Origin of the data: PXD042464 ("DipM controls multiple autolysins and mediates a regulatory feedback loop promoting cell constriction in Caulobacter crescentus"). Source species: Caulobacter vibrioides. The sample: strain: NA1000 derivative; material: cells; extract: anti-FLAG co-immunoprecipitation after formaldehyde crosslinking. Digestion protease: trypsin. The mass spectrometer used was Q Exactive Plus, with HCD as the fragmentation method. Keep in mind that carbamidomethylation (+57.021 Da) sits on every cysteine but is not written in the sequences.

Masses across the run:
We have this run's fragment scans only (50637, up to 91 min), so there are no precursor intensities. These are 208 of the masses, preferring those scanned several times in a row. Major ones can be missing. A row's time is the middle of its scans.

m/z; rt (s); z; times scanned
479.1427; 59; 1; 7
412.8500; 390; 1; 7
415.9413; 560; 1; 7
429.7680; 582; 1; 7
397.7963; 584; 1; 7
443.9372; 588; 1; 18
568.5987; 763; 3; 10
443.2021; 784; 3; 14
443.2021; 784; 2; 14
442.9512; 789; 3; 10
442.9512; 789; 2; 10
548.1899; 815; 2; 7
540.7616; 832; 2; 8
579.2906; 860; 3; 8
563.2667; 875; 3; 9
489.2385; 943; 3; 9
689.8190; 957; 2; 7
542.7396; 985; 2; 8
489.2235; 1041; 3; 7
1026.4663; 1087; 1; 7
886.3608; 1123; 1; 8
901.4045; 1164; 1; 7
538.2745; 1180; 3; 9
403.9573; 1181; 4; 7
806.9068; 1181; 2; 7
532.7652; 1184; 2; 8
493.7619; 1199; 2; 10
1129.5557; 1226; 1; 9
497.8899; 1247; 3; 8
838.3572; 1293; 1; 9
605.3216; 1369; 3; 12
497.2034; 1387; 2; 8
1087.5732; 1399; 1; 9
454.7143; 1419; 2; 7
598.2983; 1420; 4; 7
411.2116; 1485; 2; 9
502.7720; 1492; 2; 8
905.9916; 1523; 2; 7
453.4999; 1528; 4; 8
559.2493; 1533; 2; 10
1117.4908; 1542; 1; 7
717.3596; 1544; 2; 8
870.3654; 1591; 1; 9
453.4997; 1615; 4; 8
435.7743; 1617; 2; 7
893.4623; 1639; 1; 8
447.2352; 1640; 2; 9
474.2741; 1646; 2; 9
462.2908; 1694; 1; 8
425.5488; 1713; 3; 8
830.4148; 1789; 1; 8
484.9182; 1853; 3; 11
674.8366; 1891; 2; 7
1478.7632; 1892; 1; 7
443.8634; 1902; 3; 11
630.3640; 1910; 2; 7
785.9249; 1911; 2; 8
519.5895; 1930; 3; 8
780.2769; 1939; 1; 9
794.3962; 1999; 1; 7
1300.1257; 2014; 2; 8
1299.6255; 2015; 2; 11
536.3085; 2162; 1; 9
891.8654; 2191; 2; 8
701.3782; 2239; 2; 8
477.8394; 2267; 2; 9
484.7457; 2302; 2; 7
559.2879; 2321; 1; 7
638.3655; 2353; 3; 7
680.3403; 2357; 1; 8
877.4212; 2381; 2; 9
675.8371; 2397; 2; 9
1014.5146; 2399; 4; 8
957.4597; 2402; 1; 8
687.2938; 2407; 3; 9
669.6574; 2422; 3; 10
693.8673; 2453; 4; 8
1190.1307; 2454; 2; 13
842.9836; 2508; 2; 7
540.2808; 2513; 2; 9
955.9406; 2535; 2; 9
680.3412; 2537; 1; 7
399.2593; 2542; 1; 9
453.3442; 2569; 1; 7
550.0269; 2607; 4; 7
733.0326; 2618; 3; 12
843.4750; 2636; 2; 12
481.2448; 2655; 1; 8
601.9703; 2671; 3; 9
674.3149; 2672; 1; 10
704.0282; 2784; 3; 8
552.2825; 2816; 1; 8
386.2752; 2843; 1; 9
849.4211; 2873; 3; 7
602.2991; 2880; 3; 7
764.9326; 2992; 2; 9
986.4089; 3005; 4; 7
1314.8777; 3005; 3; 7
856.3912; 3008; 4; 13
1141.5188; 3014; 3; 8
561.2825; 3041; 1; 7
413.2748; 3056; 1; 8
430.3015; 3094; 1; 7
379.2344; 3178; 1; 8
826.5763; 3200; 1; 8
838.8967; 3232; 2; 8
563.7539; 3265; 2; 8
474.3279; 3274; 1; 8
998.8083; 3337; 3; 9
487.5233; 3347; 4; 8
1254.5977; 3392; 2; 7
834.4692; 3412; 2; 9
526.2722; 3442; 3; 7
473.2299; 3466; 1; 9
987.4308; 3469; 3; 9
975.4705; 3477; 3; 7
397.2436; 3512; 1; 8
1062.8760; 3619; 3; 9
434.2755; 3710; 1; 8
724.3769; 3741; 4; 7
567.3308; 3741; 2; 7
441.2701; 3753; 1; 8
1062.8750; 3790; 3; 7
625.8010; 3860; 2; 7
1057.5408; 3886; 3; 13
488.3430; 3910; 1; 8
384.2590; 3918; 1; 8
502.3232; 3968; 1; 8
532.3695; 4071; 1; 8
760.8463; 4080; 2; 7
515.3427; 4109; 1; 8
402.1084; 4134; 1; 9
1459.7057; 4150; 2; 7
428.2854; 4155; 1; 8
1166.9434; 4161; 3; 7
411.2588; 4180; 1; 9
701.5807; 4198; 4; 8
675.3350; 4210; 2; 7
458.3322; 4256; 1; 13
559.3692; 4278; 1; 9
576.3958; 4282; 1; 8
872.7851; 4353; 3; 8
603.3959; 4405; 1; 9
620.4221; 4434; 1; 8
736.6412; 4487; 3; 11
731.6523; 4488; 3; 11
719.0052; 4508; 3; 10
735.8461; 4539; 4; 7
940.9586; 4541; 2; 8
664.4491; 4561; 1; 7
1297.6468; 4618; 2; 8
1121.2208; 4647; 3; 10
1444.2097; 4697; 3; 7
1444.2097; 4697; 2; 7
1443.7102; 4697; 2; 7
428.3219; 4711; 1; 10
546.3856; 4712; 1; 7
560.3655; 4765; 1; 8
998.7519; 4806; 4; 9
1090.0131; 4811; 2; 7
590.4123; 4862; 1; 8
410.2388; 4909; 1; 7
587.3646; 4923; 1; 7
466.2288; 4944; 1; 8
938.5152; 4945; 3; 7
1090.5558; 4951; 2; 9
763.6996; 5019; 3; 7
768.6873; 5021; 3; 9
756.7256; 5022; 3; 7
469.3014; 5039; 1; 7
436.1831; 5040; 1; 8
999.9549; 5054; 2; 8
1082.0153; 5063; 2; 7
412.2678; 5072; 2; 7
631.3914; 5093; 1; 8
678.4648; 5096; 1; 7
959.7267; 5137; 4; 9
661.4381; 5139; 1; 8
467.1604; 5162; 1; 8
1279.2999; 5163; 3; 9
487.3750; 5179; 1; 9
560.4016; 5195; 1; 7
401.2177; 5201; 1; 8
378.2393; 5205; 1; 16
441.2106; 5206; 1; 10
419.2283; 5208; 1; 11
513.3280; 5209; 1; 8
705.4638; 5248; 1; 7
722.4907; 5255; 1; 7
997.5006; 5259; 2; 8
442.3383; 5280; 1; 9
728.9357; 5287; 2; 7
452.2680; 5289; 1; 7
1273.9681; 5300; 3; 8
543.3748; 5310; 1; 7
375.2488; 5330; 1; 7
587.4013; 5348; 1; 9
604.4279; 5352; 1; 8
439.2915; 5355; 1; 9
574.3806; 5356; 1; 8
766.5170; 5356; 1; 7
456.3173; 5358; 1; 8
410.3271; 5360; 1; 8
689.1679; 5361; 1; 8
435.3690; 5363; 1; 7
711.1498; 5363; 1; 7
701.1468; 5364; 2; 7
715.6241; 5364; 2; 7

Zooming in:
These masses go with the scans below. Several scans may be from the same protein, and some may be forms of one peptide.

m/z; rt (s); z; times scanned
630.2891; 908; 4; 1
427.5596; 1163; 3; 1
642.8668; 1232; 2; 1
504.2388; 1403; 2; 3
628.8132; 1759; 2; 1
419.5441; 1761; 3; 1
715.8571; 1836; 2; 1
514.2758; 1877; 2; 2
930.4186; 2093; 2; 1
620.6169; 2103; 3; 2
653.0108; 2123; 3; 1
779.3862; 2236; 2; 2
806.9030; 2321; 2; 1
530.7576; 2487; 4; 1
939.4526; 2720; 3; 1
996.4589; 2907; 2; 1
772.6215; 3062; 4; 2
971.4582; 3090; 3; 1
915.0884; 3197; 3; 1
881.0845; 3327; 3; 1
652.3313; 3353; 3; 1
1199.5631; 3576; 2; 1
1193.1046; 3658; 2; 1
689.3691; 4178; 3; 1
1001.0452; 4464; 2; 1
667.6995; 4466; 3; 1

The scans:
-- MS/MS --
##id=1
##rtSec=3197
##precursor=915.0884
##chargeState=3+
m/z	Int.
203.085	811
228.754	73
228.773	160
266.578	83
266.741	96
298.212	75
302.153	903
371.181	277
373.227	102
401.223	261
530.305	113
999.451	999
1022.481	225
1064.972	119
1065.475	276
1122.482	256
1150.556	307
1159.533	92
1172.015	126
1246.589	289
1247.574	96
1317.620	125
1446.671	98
Fragment ions:
| m/z | ion |
|---|---|
| 203.085 | b2 |
| 298.212 | VVV internal |
| 302.153 | b3 |
| 373.227 | a4 |
| 401.223 | b4 |
| 530.305 | y5 |
| 999.451 | y18^2+ |
| 1022.481 | y9 |
| 1064.972 | y19^2+ |
| 1065.475 | y19^2+ isotope |
| 1122.482 | y20^2+ |
| 1159.533 | y10 |
| 1172.015 | y21^2+ |
| 1246.589 | y11 |
| 1317.620 | y12 |
| 1446.671 | y13 |
Sequence: AMVVVDMPFGSYEASHEEAYANAVR
Estimated probability: 99%

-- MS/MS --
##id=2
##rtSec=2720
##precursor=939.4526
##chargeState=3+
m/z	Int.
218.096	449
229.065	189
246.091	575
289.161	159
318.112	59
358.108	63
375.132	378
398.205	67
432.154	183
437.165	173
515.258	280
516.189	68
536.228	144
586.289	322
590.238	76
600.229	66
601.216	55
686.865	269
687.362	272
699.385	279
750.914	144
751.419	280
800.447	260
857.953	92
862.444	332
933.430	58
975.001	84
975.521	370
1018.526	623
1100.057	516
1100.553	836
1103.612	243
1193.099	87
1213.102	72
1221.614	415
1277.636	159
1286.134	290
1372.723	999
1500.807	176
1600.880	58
Fragment ions:
| m/z | ion |
|---|---|
| 218.096 | a2 |
| 229.065 | b2-NH3 |
| 246.091 | b2 |
| 289.161 | y2 |
| 318.112 | MEG internal |
| 358.108 | b3-NH3 |
| 375.132 | b3 |
| 398.205 | KPGD internal |
| 432.154 | b4 |
| 437.165 | SAYD internal |
| 515.258 | y4 |
| 586.289 | y5 |
| 600.229 | b5-H2O |
| 601.216 | b5-NH3 |
| 686.865 | y12^2+ |
| 687.362 | y12^2+ isotope |
| 699.385 | y6 |
| 750.914 | y13^2+ |
| 800.447 | y14^2+ |
| 857.953 | y15^2+ |
| 862.444 | y7 |
| 933.430 | precursor-H2O^3+ |
| 975.001 | y17^2+ |
| 975.521 | y8 |
| 1018.526 | y18^2+ |
| 1100.057 | y19^2+ |
| 1100.553 | y19^2+ isotope |
| 1103.612 | y9 |
| 1193.099 | y20^2+ |
| 1213.102 | y21-NH3^2+ |
| 1221.614 | y21^2+ |
| 1277.636 | y22-NH3^2+ |
| 1286.134 | y22^2+ |
| 1372.723 | y12 |
| 1500.807 | y13 |
Sequence: NMEGWYSAYDVKPGDKLYIAPENR
Estimated probability: 99%

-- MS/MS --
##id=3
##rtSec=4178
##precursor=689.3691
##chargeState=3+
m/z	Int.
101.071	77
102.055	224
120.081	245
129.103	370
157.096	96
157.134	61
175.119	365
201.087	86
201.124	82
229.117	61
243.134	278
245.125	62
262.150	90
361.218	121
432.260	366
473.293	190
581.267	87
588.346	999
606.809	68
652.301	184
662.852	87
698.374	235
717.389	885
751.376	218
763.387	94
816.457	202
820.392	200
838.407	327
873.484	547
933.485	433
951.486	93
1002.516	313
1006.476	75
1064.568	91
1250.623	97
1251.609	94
Fragment ions:
| m/z | ion |
|---|---|
| 102.055 | imm. E |
| 129.103 | GV-CO internal |
| 157.096 | GV internal |
| 175.119 | y1 |
| 201.124 | SI internal |
| 229.117 | VE internal |
| 243.134 | LE internal |
| 245.125 | y2-NH3 |
| 262.150 | y2 |
| 361.218 | y3 |
| 432.260 | y4 |
| 581.267 | b6 |
| 588.346 | y6 |
| 652.301 | b7 |
| 717.389 | y7 |
| 751.376 | b8 |
| 816.457 | y8 |
| 820.392 | b9-H2O |
| 838.407 | b9 |
| 873.484 | y9 |
| 933.485 | b10-H2O |
| 951.486 | b10 |
| 1002.516 | y10 |
| 1064.568 | b11 |
| 1250.623 | b13 |
Sequence: DSGLAHAVSILEGVEGVAVSR
Estimated probability: 99%

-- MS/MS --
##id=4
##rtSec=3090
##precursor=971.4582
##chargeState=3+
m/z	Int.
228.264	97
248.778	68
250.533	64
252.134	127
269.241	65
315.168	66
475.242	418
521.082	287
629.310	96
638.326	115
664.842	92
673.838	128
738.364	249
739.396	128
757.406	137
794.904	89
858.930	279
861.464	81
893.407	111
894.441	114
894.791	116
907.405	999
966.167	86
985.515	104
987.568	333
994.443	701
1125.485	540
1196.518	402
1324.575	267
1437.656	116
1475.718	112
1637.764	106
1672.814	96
Fragment ions:
| m/z | ion |
|---|---|
| 475.242 | y3 |
| 629.310 | b11-H2O^2+ |
| 638.326 | b11^2+ |
| 664.842 | b12-H2O^2+ |
| 673.838 | b12^2+ |
| 738.364 | b13^2+ |
| 794.904 | b14^2+ |
| 858.930 | b15^2+ |
| 893.407 | b7 |
| 894.441 | b16^2+ |
| 907.405 | y7 |
| 994.443 | y8 |
| 1125.485 | y9 |
| 1196.518 | y10 |
| 1324.575 | y11 |
| 1437.656 | y12 |
| 1475.718 | b13 |
| 1637.764 | y14 |
Sequence: DRDKTYNPATLAELQAMSPGYDWNR
Estimated probability: 90%

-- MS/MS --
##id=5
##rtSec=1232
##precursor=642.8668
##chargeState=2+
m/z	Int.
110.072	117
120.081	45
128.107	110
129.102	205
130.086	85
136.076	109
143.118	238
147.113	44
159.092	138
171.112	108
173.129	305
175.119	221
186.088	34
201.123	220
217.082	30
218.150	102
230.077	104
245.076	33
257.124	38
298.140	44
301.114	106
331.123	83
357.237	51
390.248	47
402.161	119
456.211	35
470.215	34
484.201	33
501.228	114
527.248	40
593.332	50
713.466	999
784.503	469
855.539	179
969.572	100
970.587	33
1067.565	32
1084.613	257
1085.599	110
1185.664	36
Fragment ions:
| m/z | ion |
|---|---|
| 173.129 | a2 |
| 175.119 | y1 |
| 186.088 | NA internal |
| 201.123 | b2 |
| 217.082 | TD internal |
| 230.077 | DN internal |
| 257.124 | NAA internal |
| 298.140 | b3-H2O |
| 301.114 | DNA internal |
| 331.123 | TDN internal |
| 357.237 | y6^2+ |
| 390.248 | y3 |
| 402.161 | TDNA internal |
| 484.201 | b5-NH3 |
| 501.228 | b5 |
| 593.332 | y11^2+ |
| 713.466 | y6 |
| 784.503 | y7 |
| 855.539 | y8 |
| 1084.613 | y10 |
| 1185.664 | y11 |
Sequence: VTDNAAPLLSKR
Estimated probability: 99%

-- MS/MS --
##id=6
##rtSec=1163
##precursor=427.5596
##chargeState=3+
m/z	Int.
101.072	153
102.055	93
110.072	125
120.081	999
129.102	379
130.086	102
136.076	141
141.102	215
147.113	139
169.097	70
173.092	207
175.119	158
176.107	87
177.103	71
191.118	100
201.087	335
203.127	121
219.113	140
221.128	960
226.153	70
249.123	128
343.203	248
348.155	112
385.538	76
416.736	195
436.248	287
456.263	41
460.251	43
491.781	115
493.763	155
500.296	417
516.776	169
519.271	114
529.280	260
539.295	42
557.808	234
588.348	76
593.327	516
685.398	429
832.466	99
Fragment ions:
| m/z | ion |
|---|---|
| 101.072 | imm. Q |
| 102.055 | imm. E |
| 120.081 | imm. F |
| 129.102 | y1-H2O |
| 130.086 | y1-NH3 |
| 147.113 | y1 |
| 173.092 | AE-CO internal |
| 191.118 | FA-CO internal |
| 201.087 | AE internal |
| 219.113 | FA internal |
| 221.128 | a2 |
| 226.153 | PK internal |
| 249.123 | b2 |
| 343.203 | y6^2+ |
| 348.155 | FAE internal |
| 416.736 | y7^2+ |
| 460.251 | y4 |
| 516.776 | y9^2+ |
| 539.295 | PKNQA internal |
| 588.348 | y5 |
| 685.398 | y6 |
| 832.466 | y7 |
Sequence: TFAEFPKNQAK
Estimated probability: 99%

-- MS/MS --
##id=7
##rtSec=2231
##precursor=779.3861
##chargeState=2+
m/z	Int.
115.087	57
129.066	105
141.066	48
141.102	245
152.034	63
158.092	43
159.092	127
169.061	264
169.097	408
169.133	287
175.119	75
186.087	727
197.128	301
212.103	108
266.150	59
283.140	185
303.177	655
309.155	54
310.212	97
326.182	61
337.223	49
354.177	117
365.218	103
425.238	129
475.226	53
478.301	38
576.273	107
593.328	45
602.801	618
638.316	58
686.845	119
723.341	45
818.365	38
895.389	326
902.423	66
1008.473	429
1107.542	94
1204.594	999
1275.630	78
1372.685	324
Fragment ions:
| m/z | ion |
|---|---|
| 141.102 | PA-CO internal |
| 158.092 | a2 |
| 169.061 | b2-NH3 |
| 169.097 | PA internal |
| 169.133 | PV-CO internal |
| 175.119 | y1 |
| 186.087 | b2 |
| 197.128 | PV internal |
| 266.150 | PAP internal |
| 283.140 | b3 |
| 303.177 | y2 |
| 310.212 | PVL internal |
| 326.182 | a4 |
| 354.177 | b4 |
| 365.218 | PAPV internal |
| 425.238 | PVLD internal |
| 475.226 | y4 |
| 478.301 | PAPVL internal |
| 576.273 | y5 |
| 593.328 | PAPVLD internal |
| 602.801 | y11^2+ |
| 638.316 | y12^2+ |
| 686.845 | y13^2+ |
| 723.341 | y6 |
| 895.389 | y8 |
| 1008.473 | y9 |
| 1107.542 | y10 |
| 1204.594 | y11 |
| 1275.630 | y12 |
| 1372.685 | y13 |
Sequence: GQPAPVLDGFTGDQR
Estimated probability: 99%

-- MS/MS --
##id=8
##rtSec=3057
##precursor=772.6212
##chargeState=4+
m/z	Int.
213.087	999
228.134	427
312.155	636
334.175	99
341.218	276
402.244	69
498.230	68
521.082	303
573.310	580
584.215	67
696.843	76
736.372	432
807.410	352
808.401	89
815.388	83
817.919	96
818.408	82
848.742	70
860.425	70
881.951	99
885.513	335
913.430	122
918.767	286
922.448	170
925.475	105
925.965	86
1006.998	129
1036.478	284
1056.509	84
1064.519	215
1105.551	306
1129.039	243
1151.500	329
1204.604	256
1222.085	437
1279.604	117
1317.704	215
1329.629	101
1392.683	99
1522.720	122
Fragment ions:
| m/z | ion |
|---|---|
| 213.087 | PD internal |
| 228.134 | VQ internal |
| 312.155 | PDV internal |
| 334.175 | b3 |
| 402.244 | y3 |
| 498.230 | PDVW internal |
| 573.310 | y5 |
| 696.843 | y12^2+ |
| 736.372 | y6 |
| 807.410 | y7 |
| 817.919 | y14^2+ |
| 881.951 | y15^2+ |
| 918.767 | y23^3+ |
| 922.448 | y8 |
| 925.475 | y16^2+ |
| 1006.998 | y17^2+ |
| 1036.478 | y9 |
| 1064.519 | y18^2+ |
| 1129.039 | y19^2+ |
| 1151.500 | y10 |
| 1222.085 | y20^2+ |
| 1279.604 | y11 |
| 1392.683 | y12 |
Sequence: IGYPDVWEDYSKLEIKDNDAYGNVQR
Estimated probability: 99%

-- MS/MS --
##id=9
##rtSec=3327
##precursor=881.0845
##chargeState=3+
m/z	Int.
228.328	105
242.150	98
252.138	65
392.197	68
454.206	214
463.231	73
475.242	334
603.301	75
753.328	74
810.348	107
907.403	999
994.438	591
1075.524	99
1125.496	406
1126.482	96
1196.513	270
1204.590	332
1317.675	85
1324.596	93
Against scan 4, this peptide measures about 271.12 Da lighter. Shared peaks include scan 4's y3, y7, y8, y9, y10 and y11. Moved by the same mass: that scan's b13 to 1204.590 (b11 here).
Fragment ions:
| m/z | ion |
|---|---|
| 242.150 | LQ internal |
| 454.206 | y7^2+ |
| 475.242 | y3 |
| 753.328 | y5 |
| 810.348 | y6 |
| 907.403 | y7 |
| 994.438 | y8 |
| 1075.524 | b10 |
| 1125.496 | y9 |
| 1196.513 | y10 |
| 1204.590 | b11 |
| 1317.675 | b12 |
| 1324.596 | y11 |
Sequence: DKTYNPATLAELQAMSPGYDWNR
Estimated probability: 90%

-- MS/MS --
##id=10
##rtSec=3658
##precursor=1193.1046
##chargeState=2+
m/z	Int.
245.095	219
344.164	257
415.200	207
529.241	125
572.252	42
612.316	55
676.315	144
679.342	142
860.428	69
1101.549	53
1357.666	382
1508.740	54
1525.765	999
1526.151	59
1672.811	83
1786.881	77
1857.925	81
Fragment ions: nothing assigned
Sequence: unidentified

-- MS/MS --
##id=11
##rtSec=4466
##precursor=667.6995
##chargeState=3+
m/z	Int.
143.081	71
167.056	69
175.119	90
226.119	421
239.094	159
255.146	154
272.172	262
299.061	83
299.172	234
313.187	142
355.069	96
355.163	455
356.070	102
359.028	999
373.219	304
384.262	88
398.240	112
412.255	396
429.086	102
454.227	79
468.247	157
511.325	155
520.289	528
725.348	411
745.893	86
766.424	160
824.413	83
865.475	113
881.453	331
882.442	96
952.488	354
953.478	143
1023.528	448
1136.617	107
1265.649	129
Fragment ions:
| m/z | ion |
|---|---|
| 143.081 | b2 |
| 175.119 | y1 |
| 226.119 | PQ internal |
| 255.146 | y2-NH3 |
| 272.172 | y2 |
| 313.187 | b4 |
| 355.163 | PQE internal |
| 373.219 | y3 |
| 384.262 | a5 |
| 412.255 | b5 |
| 454.227 | VPQE internal |
| 468.247 | PQEL internal |
| 511.325 | b6 |
| 520.289 | y4 |
| 745.893 | y13^2+ |
| 766.424 | y6 |
| 865.475 | b9 |
| 881.453 | y7 |
| 952.488 | y8 |
| 1023.528 | y9 |
| 1136.617 | y10 |
| 1265.649 | y11 |
Sequence: AAIGVVPQELAADVFFTPR
Estimated probability: 99%

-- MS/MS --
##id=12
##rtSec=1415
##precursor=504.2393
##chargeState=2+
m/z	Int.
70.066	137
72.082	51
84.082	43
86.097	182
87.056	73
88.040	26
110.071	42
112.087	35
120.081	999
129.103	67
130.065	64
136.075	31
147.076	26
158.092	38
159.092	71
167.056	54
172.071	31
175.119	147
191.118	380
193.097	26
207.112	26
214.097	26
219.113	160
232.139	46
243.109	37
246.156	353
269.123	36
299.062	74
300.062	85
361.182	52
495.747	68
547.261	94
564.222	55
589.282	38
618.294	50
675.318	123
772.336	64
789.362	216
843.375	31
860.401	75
Fragment ions:
| m/z | ion |
|---|---|
| 87.056 | imm. N |
| 88.040 | imm. D |
| 112.087 | imm. R-NH3 |
| 120.081 | imm. F |
| 158.092 | y1-NH3 |
| 159.092 | imm. W |
| 172.071 | NG internal |
| 175.119 | y1 |
| 191.118 | a2 |
| 219.113 | b2 |
| 243.109 | ANG internal |
| 246.156 | y2 |
| 361.182 | y3 |
| 547.261 | y4 |
| 618.294 | y5 |
| 675.318 | y6 |
| 772.336 | y7-NH3 |
| 789.362 | y7 |
| 843.375 | y8-NH3 |
| 860.401 | y8 |
Sequence: FANGAWDAR
Estimated probability: 99%

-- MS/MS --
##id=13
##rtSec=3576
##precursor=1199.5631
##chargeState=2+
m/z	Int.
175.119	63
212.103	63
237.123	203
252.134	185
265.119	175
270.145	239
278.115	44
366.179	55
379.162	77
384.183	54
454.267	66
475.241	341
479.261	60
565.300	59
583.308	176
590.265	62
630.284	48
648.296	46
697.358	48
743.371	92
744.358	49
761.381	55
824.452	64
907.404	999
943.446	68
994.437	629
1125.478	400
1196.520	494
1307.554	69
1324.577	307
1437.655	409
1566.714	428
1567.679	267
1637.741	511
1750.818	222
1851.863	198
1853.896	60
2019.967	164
Compared with scan 9, this peptide measures about 243.12 Da lighter. Recurring here: that scan's y3, y7, y8, y9, y10 and y11.
Fragment ions:
| m/z | ion |
|---|---|
| 175.119 | y1 |
| 212.103 | NP internal |
| 237.123 | a2 |
| 252.134 | PAT-H2O internal |
| 265.119 | b2 |
| 270.145 | PAT internal |
| 278.115 | YN internal |
| 379.162 | b3 |
| 454.267 | PATLA internal |
| 475.241 | y3 |
| 583.308 | PATLAE internal |
| 590.265 | y4 |
| 630.284 | b6-H2O |
| 648.296 | b6 |
| 743.371 | b7-H2O |
| 744.358 | b7-NH3 |
| 761.381 | b7 |
| 907.404 | y7 |
| 943.446 | b9-H2O |
| 994.437 | y8 |
| 1125.478 | y9 |
| 1196.520 | y10 |
| 1307.554 | y11-NH3 |
| 1324.577 | y11 |
| 1437.655 | y12 |
| 1566.714 | y13 |
| 1637.741 | y14 |
| 1750.818 | y15 |
| 1851.863 | y16 |
| 2019.967 | y18 |
Sequence: TYNPATLAELQAMSPGYDWNR
Estimated probability: 99%

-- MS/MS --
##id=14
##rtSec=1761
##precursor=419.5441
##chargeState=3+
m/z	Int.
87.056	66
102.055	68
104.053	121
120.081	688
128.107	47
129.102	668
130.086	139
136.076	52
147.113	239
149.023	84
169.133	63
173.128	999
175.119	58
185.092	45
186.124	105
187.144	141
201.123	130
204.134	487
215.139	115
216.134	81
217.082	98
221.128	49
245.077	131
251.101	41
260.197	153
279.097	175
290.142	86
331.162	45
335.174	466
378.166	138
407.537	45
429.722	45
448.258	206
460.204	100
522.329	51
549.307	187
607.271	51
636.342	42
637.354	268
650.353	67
Fragment ions:
| m/z | ion |
|---|---|
| 102.055 | imm. E |
| 104.053 | imm. M |
| 120.081 | imm. F |
| 129.102 | y1-H2O |
| 130.086 | y1-NH3 |
| 147.113 | y1 |
| 186.124 | y2-H2O |
| 187.144 | TL-CO internal |
| 204.134 | y2 |
| 215.139 | TL internal |
| 216.134 | b2 |
| 217.082 | DE-CO internal |
| 245.077 | DE internal |
| 331.162 | b3 |
| 335.174 | y3 |
| 378.166 | EFT internal |
| 448.258 | y4 |
| 460.204 | b4 |
| 549.307 | y5 |
| 607.271 | b5 |
| 650.353 | y6 |
Sequence: SKDEFTTLMGK
Estimated probability: 99%

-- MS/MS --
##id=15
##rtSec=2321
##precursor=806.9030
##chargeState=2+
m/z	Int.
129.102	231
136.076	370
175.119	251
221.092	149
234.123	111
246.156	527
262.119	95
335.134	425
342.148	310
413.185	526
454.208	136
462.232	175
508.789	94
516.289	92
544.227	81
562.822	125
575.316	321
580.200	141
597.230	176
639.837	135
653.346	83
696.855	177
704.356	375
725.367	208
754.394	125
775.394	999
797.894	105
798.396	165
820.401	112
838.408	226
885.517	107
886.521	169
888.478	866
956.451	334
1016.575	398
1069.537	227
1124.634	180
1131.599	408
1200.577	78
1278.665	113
Fragment ions:
| m/z | ion |
|---|---|
| 136.076 | imm. Y |
| 175.119 | y1 |
| 221.092 | b2 |
| 234.123 | NF-CO internal |
| 246.156 | y2 |
| 262.119 | NF internal |
| 335.134 | b3 |
| 462.232 | y4 |
| 508.789 | y9^2+ |
| 575.316 | y5 |
| 580.200 | b5-NH3 |
| 597.230 | b5 |
| 639.837 | y11^2+ |
| 696.855 | y12^2+ |
| 704.356 | y6 |
| 725.367 | y13^2+ |
| 775.394 | y7 |
| 797.894 | precursor-H2O^2+ |
| 798.396 | precursor-H2O^2+ isotope |
| 820.401 | b7-H2O |
| 838.408 | b7 |
| 888.478 | y8 |
| 1016.575 | y9 |
| 1131.599 | y10 |
| 1278.665 | y11 |
Sequence: YGNFDKLAELSEAR
Estimated probability: 99%

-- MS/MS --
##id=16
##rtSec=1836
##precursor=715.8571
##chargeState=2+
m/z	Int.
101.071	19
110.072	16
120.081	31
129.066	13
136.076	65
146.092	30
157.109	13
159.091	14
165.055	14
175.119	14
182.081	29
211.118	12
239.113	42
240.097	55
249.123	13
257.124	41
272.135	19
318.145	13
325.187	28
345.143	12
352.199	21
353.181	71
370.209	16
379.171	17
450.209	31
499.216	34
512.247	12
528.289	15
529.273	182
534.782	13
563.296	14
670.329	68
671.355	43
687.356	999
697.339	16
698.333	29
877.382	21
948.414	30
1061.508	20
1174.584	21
Fragment ions:
| m/z | ion |
|---|---|
| 101.071 | a1 |
| 110.072 | imm. H |
| 136.076 | imm. Y |
| 182.081 | y1 |
| 239.113 | b2-H2O |
| 240.097 | b2-NH3 |
| 257.124 | b2 |
| 318.145 | PGY internal |
| 345.143 | y2 |
| 352.199 | b3-H2O |
| 353.181 | b3-NH3 |
| 370.209 | b3 |
| 379.171 | GPHS internal |
| 499.216 | y4 |
| 534.782 | b11-H2O^2+ |
| 877.382 | y8 |
| 948.414 | y9 |
| 1061.508 | y10 |
| 1174.584 | y11 |
Sequence: QQIIAGPHSPGYY
Estimated probability: 99%

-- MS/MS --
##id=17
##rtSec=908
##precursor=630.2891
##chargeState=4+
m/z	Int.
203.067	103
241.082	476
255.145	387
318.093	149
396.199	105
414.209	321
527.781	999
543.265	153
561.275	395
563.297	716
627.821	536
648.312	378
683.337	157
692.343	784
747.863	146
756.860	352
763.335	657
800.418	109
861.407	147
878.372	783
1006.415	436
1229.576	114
Fragment ions:
| m/z | ion |
|---|---|
| 203.067 | SD internal |
| 255.145 | y2 |
| 318.093 | SDD internal |
| 396.199 | b4-H2O |
| 414.209 | b4 |
| 527.781 | y10^2+ |
| 543.265 | b5-H2O |
| 561.275 | b5 |
| 563.297 | y11^2+ |
| 627.821 | y12^2+ |
| 648.312 | b6 |
| 683.337 | y13-H2O^2+ |
| 692.343 | y13^2+ |
| 747.863 | y14-H2O^2+ |
| 756.860 | y14^2+ |
| 763.335 | b7 |
| 878.372 | b8 |
| 1006.415 | b9 |
Sequence: ERGAFSDDQEEEAPSRPAGPHVH
Estimated probability: 99%

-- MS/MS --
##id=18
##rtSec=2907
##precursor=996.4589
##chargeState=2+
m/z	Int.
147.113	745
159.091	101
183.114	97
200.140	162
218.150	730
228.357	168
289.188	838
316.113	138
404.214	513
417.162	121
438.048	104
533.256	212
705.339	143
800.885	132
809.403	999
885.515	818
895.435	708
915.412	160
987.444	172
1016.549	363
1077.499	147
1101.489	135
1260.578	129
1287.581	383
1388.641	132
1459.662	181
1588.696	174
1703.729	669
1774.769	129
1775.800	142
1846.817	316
Fragment ions:
| m/z | ion |
|---|---|
| 147.113 | y1 |
| 159.091 | imm. W |
| 200.140 | y2-H2O |
| 218.150 | y2 |
| 289.188 | y3 |
| 316.113 | AED internal |
| 404.214 | y4 |
| 417.162 | TAED internal |
| 533.256 | y5 |
| 705.339 | y7 |
| 800.885 | y14-NH3^2+ |
| 809.403 | y14^2+ |
| 895.435 | y16^2+ |
| 915.412 | b9 |
| 987.444 | precursor-H2O^2+ |
| 1077.499 | y9 |
| 1101.489 | b10 |
| 1287.581 | b11 |
| 1459.662 | b13 |
| 1588.696 | b14 |
| 1703.729 | b15 |
| 1774.769 | b16 |
Sequence: SDGDGVLRDWWTAEDAAK
Estimated probability: 99%

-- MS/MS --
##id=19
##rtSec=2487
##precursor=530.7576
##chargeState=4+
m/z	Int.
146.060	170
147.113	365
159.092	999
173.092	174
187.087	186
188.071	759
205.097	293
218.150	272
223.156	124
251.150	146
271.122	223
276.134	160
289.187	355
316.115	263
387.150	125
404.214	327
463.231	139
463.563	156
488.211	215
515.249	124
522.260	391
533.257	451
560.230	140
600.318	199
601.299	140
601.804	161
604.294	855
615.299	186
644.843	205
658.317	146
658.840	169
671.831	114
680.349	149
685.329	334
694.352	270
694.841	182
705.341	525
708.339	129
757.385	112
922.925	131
Against scan 18, this peptide measures about 128.10 Da heavier. Shared peaks include that scan's y1, y2, y3, y4, y5 and y7.
Fragment ions:
| m/z | ion |
|---|---|
| 147.113 | y1 |
| 159.092 | imm. W |
| 173.092 | TA internal |
| 218.150 | y2 |
| 289.187 | y3 |
| 316.115 | AED internal |
| 387.150 | AEDA internal |
| 404.214 | y4 |
| 488.211 | WTAE internal |
| 515.249 | y5-H2O |
| 522.260 | b10^2+ |
| 533.257 | y5 |
| 560.230 | b6 |
| 604.294 | y6 |
| 615.299 | b11^2+ |
| 705.341 | y7 |
| 708.339 | b12^2+ |
Sequence: KSDGDGVLRDWWTAEDAAK
Estimated probability: 99%

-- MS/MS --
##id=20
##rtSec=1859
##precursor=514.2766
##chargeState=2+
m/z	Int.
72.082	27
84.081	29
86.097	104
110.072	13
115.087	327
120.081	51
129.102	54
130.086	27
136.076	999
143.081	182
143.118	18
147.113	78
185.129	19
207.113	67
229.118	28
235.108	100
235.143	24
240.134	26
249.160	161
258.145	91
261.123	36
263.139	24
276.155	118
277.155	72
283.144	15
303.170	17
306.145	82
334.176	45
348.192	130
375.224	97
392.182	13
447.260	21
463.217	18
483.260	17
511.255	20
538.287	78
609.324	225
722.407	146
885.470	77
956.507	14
Fragment ions:
| m/z | ion |
|---|---|
| 72.082 | imm. V |
| 84.081 | imm. K-NH3 |
| 86.097 | imm. L/I |
| 115.087 | a2 |
| 129.102 | y1-H2O |
| 130.086 | y1-NH3 |
| 136.076 | imm. Y |
| 143.081 | b2 |
| 147.113 | y1 |
| 185.129 | LA internal |
| 207.113 | AY-CO internal |
| 229.118 | VE internal |
| 235.108 | AY internal |
| 235.143 | YV-CO internal |
| 249.160 | YL-CO internal |
| 258.145 | y2-H2O |
| 263.139 | YV internal |
| 276.155 | y2 |
| 277.155 | YL internal |
| 306.145 | b3 |
| 334.176 | AYV internal |
| 348.192 | AYL internal |
| 375.224 | y3 |
| 392.182 | YVE internal |
| 447.260 | LAYV internal |
| 463.217 | AYVE internal |
| 511.255 | YLAY internal |
| 538.287 | y4 |
| 609.324 | y5 |
| 722.407 | y6 |
| 885.470 | y7 |
| 956.507 | y8 |
Sequence: AAYLAYVEK
Estimated probability: 99%

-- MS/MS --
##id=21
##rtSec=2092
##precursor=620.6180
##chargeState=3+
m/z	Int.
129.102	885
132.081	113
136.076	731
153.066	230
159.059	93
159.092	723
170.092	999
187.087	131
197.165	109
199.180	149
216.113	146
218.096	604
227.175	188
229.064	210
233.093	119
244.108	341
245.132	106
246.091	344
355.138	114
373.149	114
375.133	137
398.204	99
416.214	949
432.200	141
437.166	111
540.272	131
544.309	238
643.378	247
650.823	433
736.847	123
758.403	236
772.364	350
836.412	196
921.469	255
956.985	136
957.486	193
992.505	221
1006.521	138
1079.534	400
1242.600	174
Relative to scan 2, the neutral mass is about 956.50 Da lighter. Shared peaks include scan 2's b2 and b3. Moved by the same mass, divided by the ion's charge: scan 2's y12 to 416.214 (y4 here), y13 to 544.309 (y5 here), y18^2+ to 540.272 (y10^2+ here).
Fragment ions:
| m/z | ion |
|---|---|
| 129.102 | y1-H2O |
| 136.076 | imm. Y |
| 159.092 | imm. W |
| 216.113 | GW-CO internal |
| 218.096 | a2 |
| 229.064 | b2-NH3 |
| 244.108 | GW internal |
| 246.091 | b2 |
| 355.138 | EGW-H2O internal |
| 373.149 | EGW internal |
| 375.133 | b3 |
| 398.204 | y4-H2O |
| 416.214 | y4 |
| 437.166 | SAYD internal |
| 540.272 | y10^2+ |
| 544.309 | y5 |
| 643.378 | y6 |
| 758.403 | y7 |
| 921.469 | y8 |
| 992.505 | y9 |
| 1079.534 | y10 |
| 1242.600 | y11 |
Sequence: NMEGWYSAYDVKPGDK
Estimated probability: 90%

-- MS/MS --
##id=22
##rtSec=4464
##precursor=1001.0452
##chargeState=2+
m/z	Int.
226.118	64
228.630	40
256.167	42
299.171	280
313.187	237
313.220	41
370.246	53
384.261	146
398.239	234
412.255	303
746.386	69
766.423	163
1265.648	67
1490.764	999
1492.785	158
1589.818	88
Same neutral mass as scan 11, in a different charge state and at about the same time. Recurring here: scan 11's b4, b5, y6 and y11.
Fragment ions:
| m/z | ion |
|---|---|
| 226.118 | PQ internal |
| 256.167 | b3 |
| 313.187 | b4 |
| 384.261 | a5 |
| 412.255 | b5 |
| 766.423 | y6 |
| 1265.648 | y11 |
| 1490.764 | y13 |
| 1589.818 | y14 |
Sequence: AAIGVVPQELAADVFFTPR
Estimated probability: 90%

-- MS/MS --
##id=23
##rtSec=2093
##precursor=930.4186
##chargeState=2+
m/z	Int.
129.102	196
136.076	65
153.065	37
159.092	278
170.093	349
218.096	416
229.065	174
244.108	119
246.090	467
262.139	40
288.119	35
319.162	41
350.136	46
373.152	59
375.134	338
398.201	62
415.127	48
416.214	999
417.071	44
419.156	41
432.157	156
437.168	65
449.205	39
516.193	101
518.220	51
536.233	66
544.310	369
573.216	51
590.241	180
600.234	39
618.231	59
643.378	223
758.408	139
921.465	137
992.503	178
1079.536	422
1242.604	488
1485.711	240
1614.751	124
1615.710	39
Same neutral mass as scan 21, in a different charge state and at about the same time. Recurring here: scan 21's y4, y5, y6, y7, y8, y9, y10 and y11.
Fragment ions:
| m/z | ion |
|---|---|
| 129.102 | y1-H2O |
| 136.076 | imm. Y |
| 159.092 | imm. W |
| 218.096 | a2 |
| 229.065 | b2-NH3 |
| 244.108 | GW internal |
| 246.090 | b2 |
| 262.139 | y2 |
| 319.162 | y3 |
| 350.136 | AYD internal |
| 373.152 | EGW internal |
| 375.134 | b3 |
| 398.201 | y4-H2O |
| 415.127 | b4-NH3 |
| 416.214 | y4 |
| 432.157 | b4 |
| 437.168 | SAYD internal |
| 449.205 | AYDV internal |
| 544.310 | y5 |
| 590.241 | a5 |
| 600.234 | b5-H2O |
| 618.231 | b5 |
| 643.378 | y6 |
| 758.408 | y7 |
| 921.465 | y8 |
| 992.503 | y9 |
| 1079.536 | y10 |
| 1242.604 | y11 |
| 1485.711 | y13 |
| 1614.751 | y14 |
Sequence: NMEGWYSAYDVKPGDK
Estimated probability: 99%

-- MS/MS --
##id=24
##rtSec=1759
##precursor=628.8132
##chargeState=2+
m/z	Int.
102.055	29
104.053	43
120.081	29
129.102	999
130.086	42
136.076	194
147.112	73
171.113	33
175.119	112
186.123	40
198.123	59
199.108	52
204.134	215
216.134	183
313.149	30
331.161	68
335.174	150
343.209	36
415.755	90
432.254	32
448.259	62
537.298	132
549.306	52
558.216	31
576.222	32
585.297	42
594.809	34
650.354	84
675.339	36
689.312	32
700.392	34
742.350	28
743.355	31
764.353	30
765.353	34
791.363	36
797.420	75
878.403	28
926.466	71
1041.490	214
The same neutral mass as scan 14, at another charge and at about the same time. Recurring here: that scan's b2, b3, y1, y2, y3, y4, y5 and y6.
Fragment ions:
| m/z | ion |
|---|---|
| 102.055 | imm. E |
| 104.053 | imm. M |
| 120.081 | imm. F |
| 129.102 | y1-H2O |
| 130.086 | y1-NH3 |
| 147.112 | y1 |
| 186.123 | y2-H2O |
| 198.123 | b2-H2O |
| 199.108 | b2-NH3 |
| 204.134 | y2 |
| 216.134 | b2 |
| 313.149 | b3-H2O |
| 331.161 | b3 |
| 335.174 | y3 |
| 448.259 | y4 |
| 549.306 | y5 |
| 585.297 | y10^2+ |
| 650.354 | y6 |
| 791.363 | b7-H2O |
| 797.420 | y7 |
| 926.466 | y8 |
| 1041.490 | y9 |
Sequence: SKDEFTTLMGK
Estimated probability: 99%

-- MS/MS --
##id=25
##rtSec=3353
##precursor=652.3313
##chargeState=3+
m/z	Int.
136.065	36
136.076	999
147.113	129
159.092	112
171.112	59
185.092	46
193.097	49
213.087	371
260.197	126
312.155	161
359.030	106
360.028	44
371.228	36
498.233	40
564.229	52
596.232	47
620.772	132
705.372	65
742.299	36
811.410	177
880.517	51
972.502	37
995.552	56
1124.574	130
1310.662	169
Fragment ions:
| m/z | ion |
|---|---|
| 136.076 | imm. Y |
| 147.113 | y1 |
| 159.092 | imm. W |
| 171.112 | b2 |
| 185.092 | PD-CO internal |
| 213.087 | PD internal |
| 260.197 | y2 |
| 312.155 | PDV internal |
| 371.228 | y3-H2O |
| 498.233 | PDVW internal |
| 705.372 | y11^2+ |
| 811.410 | y13^2+ |
| 880.517 | y7 |
| 995.552 | y8 |
| 1124.574 | y9 |
| 1310.662 | y10 |
Sequence: IGYPDVWEDYSKLEIK
Estimated probability: 99%

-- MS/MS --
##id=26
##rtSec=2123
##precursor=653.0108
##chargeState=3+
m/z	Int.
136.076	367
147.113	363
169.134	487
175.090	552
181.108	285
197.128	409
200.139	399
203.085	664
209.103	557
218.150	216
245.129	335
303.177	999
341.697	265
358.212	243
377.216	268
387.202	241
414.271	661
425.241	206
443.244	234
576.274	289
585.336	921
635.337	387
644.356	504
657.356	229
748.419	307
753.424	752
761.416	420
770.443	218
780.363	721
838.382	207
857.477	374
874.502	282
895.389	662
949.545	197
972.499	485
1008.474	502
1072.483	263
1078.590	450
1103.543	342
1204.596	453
Relative to scan 7, this peptide measures about 399.25 Da heavier. Recurring here: that scan's y2, y5, y8, y9 and y11. Moved by the same mass: scan 7's b2 to 585.336 (b6 here), b4 to 753.424 (b8 here).
Fragment ions:
| m/z | ion |
|---|---|
| 303.177 | y2 |
| 341.697 | b7^2+ |
| 377.216 | b8^2+ |
| 425.241 | PVLD internal |
| 576.274 | y5 |
| 585.336 | b6 |
| 753.424 | b8 |
| 780.363 | y7 |
| 895.389 | y8 |
| 949.545 | b10 |
| 1008.474 | y9 |
| 1204.596 | y11 |
Sequence: ASLKGQPAPVLDGFTGDQR
Estimated probability: 90%
Further peaks fit a co-eluting peptide: MAMDSLQDPVAK, 2+, precursor 653.31. Ions: y1 147.113, b2 203.085, y2 218.150, y4 414.271, y6 657.356, y7 770.443, y8 857.477, y9 972.499, y10 1103.543

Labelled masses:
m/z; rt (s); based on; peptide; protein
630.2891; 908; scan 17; ERGAFSDDQEEEAPSRPAGPHVH; Uncharacterized protein (A0A0H3C9Y6)
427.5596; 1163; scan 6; TFAEFPKNQAK; NTF2 superfamily protein (A0A0H3C8T1)
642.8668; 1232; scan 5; VTDNAAPLLSKR; Zinc metalloprotease (A0A0H3CCN8)
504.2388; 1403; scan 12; FANGAWDAR; Zinc metalloprotease (A0A0H3CCN8)
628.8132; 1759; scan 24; SKDEFTTLMGK; Zinc metalloprotease (A0A0H3CCN8)
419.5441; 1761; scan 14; SKDEFTTLMGK; Zinc metalloprotease (A0A0H3CCN8)
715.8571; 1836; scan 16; QQIIAGPHSPGYY; Zinc metalloprotease (A0A0H3CCN8)
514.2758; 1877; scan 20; AAYLAYVEK; Zinc metalloprotease (A0A0H3CCN8)
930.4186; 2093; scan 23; NMEGWYSAYDVKPGDK; Zinc metalloprotease (A0A0H3CCN8)
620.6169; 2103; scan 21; NMEGWYSAYDVKPGDK; Zinc metalloprotease (A0A0H3CCN8)
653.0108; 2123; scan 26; ASLKGQPAPVLDGFTGDQR; Zinc metalloprotease (A0A0H3CCN8)
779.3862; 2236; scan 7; GQPAPVLDGFTGDQR; Zinc metalloprotease (A0A0H3CCN8)
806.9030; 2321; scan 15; YGNFDKLAELSEAR; Zinc metalloprotease (A0A0H3CCN8)
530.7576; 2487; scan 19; KSDGDGVLRDWWTAEDAAK; Zinc metalloprotease (A0A0H3CCN8)
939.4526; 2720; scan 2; NMEGWYSAYDVKPGDKLYIAPENR; Zinc metalloprotease (A0A0H3CCN8)
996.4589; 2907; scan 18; SDGDGVLRDWWTAEDAAK; Zinc metalloprotease (A0A0H3CCN8)
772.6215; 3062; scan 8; IGYPDVWEDYSKLEIKDNDAYGNVQR; Zinc metalloprotease (A0A0H3CCN8)
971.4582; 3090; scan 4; DRDKTYNPATLAELQAMSPGYDWNR; Zinc metalloprotease (A0A0H3CCN8)
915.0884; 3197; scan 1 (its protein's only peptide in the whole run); AMVVVDMPFGSYEASHEEAYANAVR; panB (rests on one peptide)
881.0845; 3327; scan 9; DKTYNPATLAELQAMSPGYDWNR; Zinc metalloprotease (A0A0H3CCN8)
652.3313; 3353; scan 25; IGYPDVWEDYSKLEIK; Zinc metalloprotease (A0A0H3CCN8)
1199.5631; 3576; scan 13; TYNPATLAELQAMSPGYDWNR; Zinc metalloprotease (A0A0H3CCN8)
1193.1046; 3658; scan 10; no label; -
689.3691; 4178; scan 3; DSGLAHAVSILEGVEGVAVSR; phoH
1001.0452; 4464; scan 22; AAIGVVPQELAADVFFTPR; ABC transporter ATP-binding protein (A0A0H3C4N4)
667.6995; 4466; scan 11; AAIGVVPQELAADVFFTPR; ABC transporter ATP-binding protein (A0A0H3C4N4)

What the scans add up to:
- Scans 2, 4, 5, 7, 8, 9, 12, 13, 14, 15, 16, 18, 19, 20, 21, 23, 24, 25 and 26: 17 peptides of Zinc metalloprotease (CCNA_03619, A0A0H3CCN8). These scans cover residues 83-91, 101-114, 168-178, 229-237, 273-297, 341-352, 447-472, 555-573, 621-639, 659-671 and 679-702 of its 706 residues.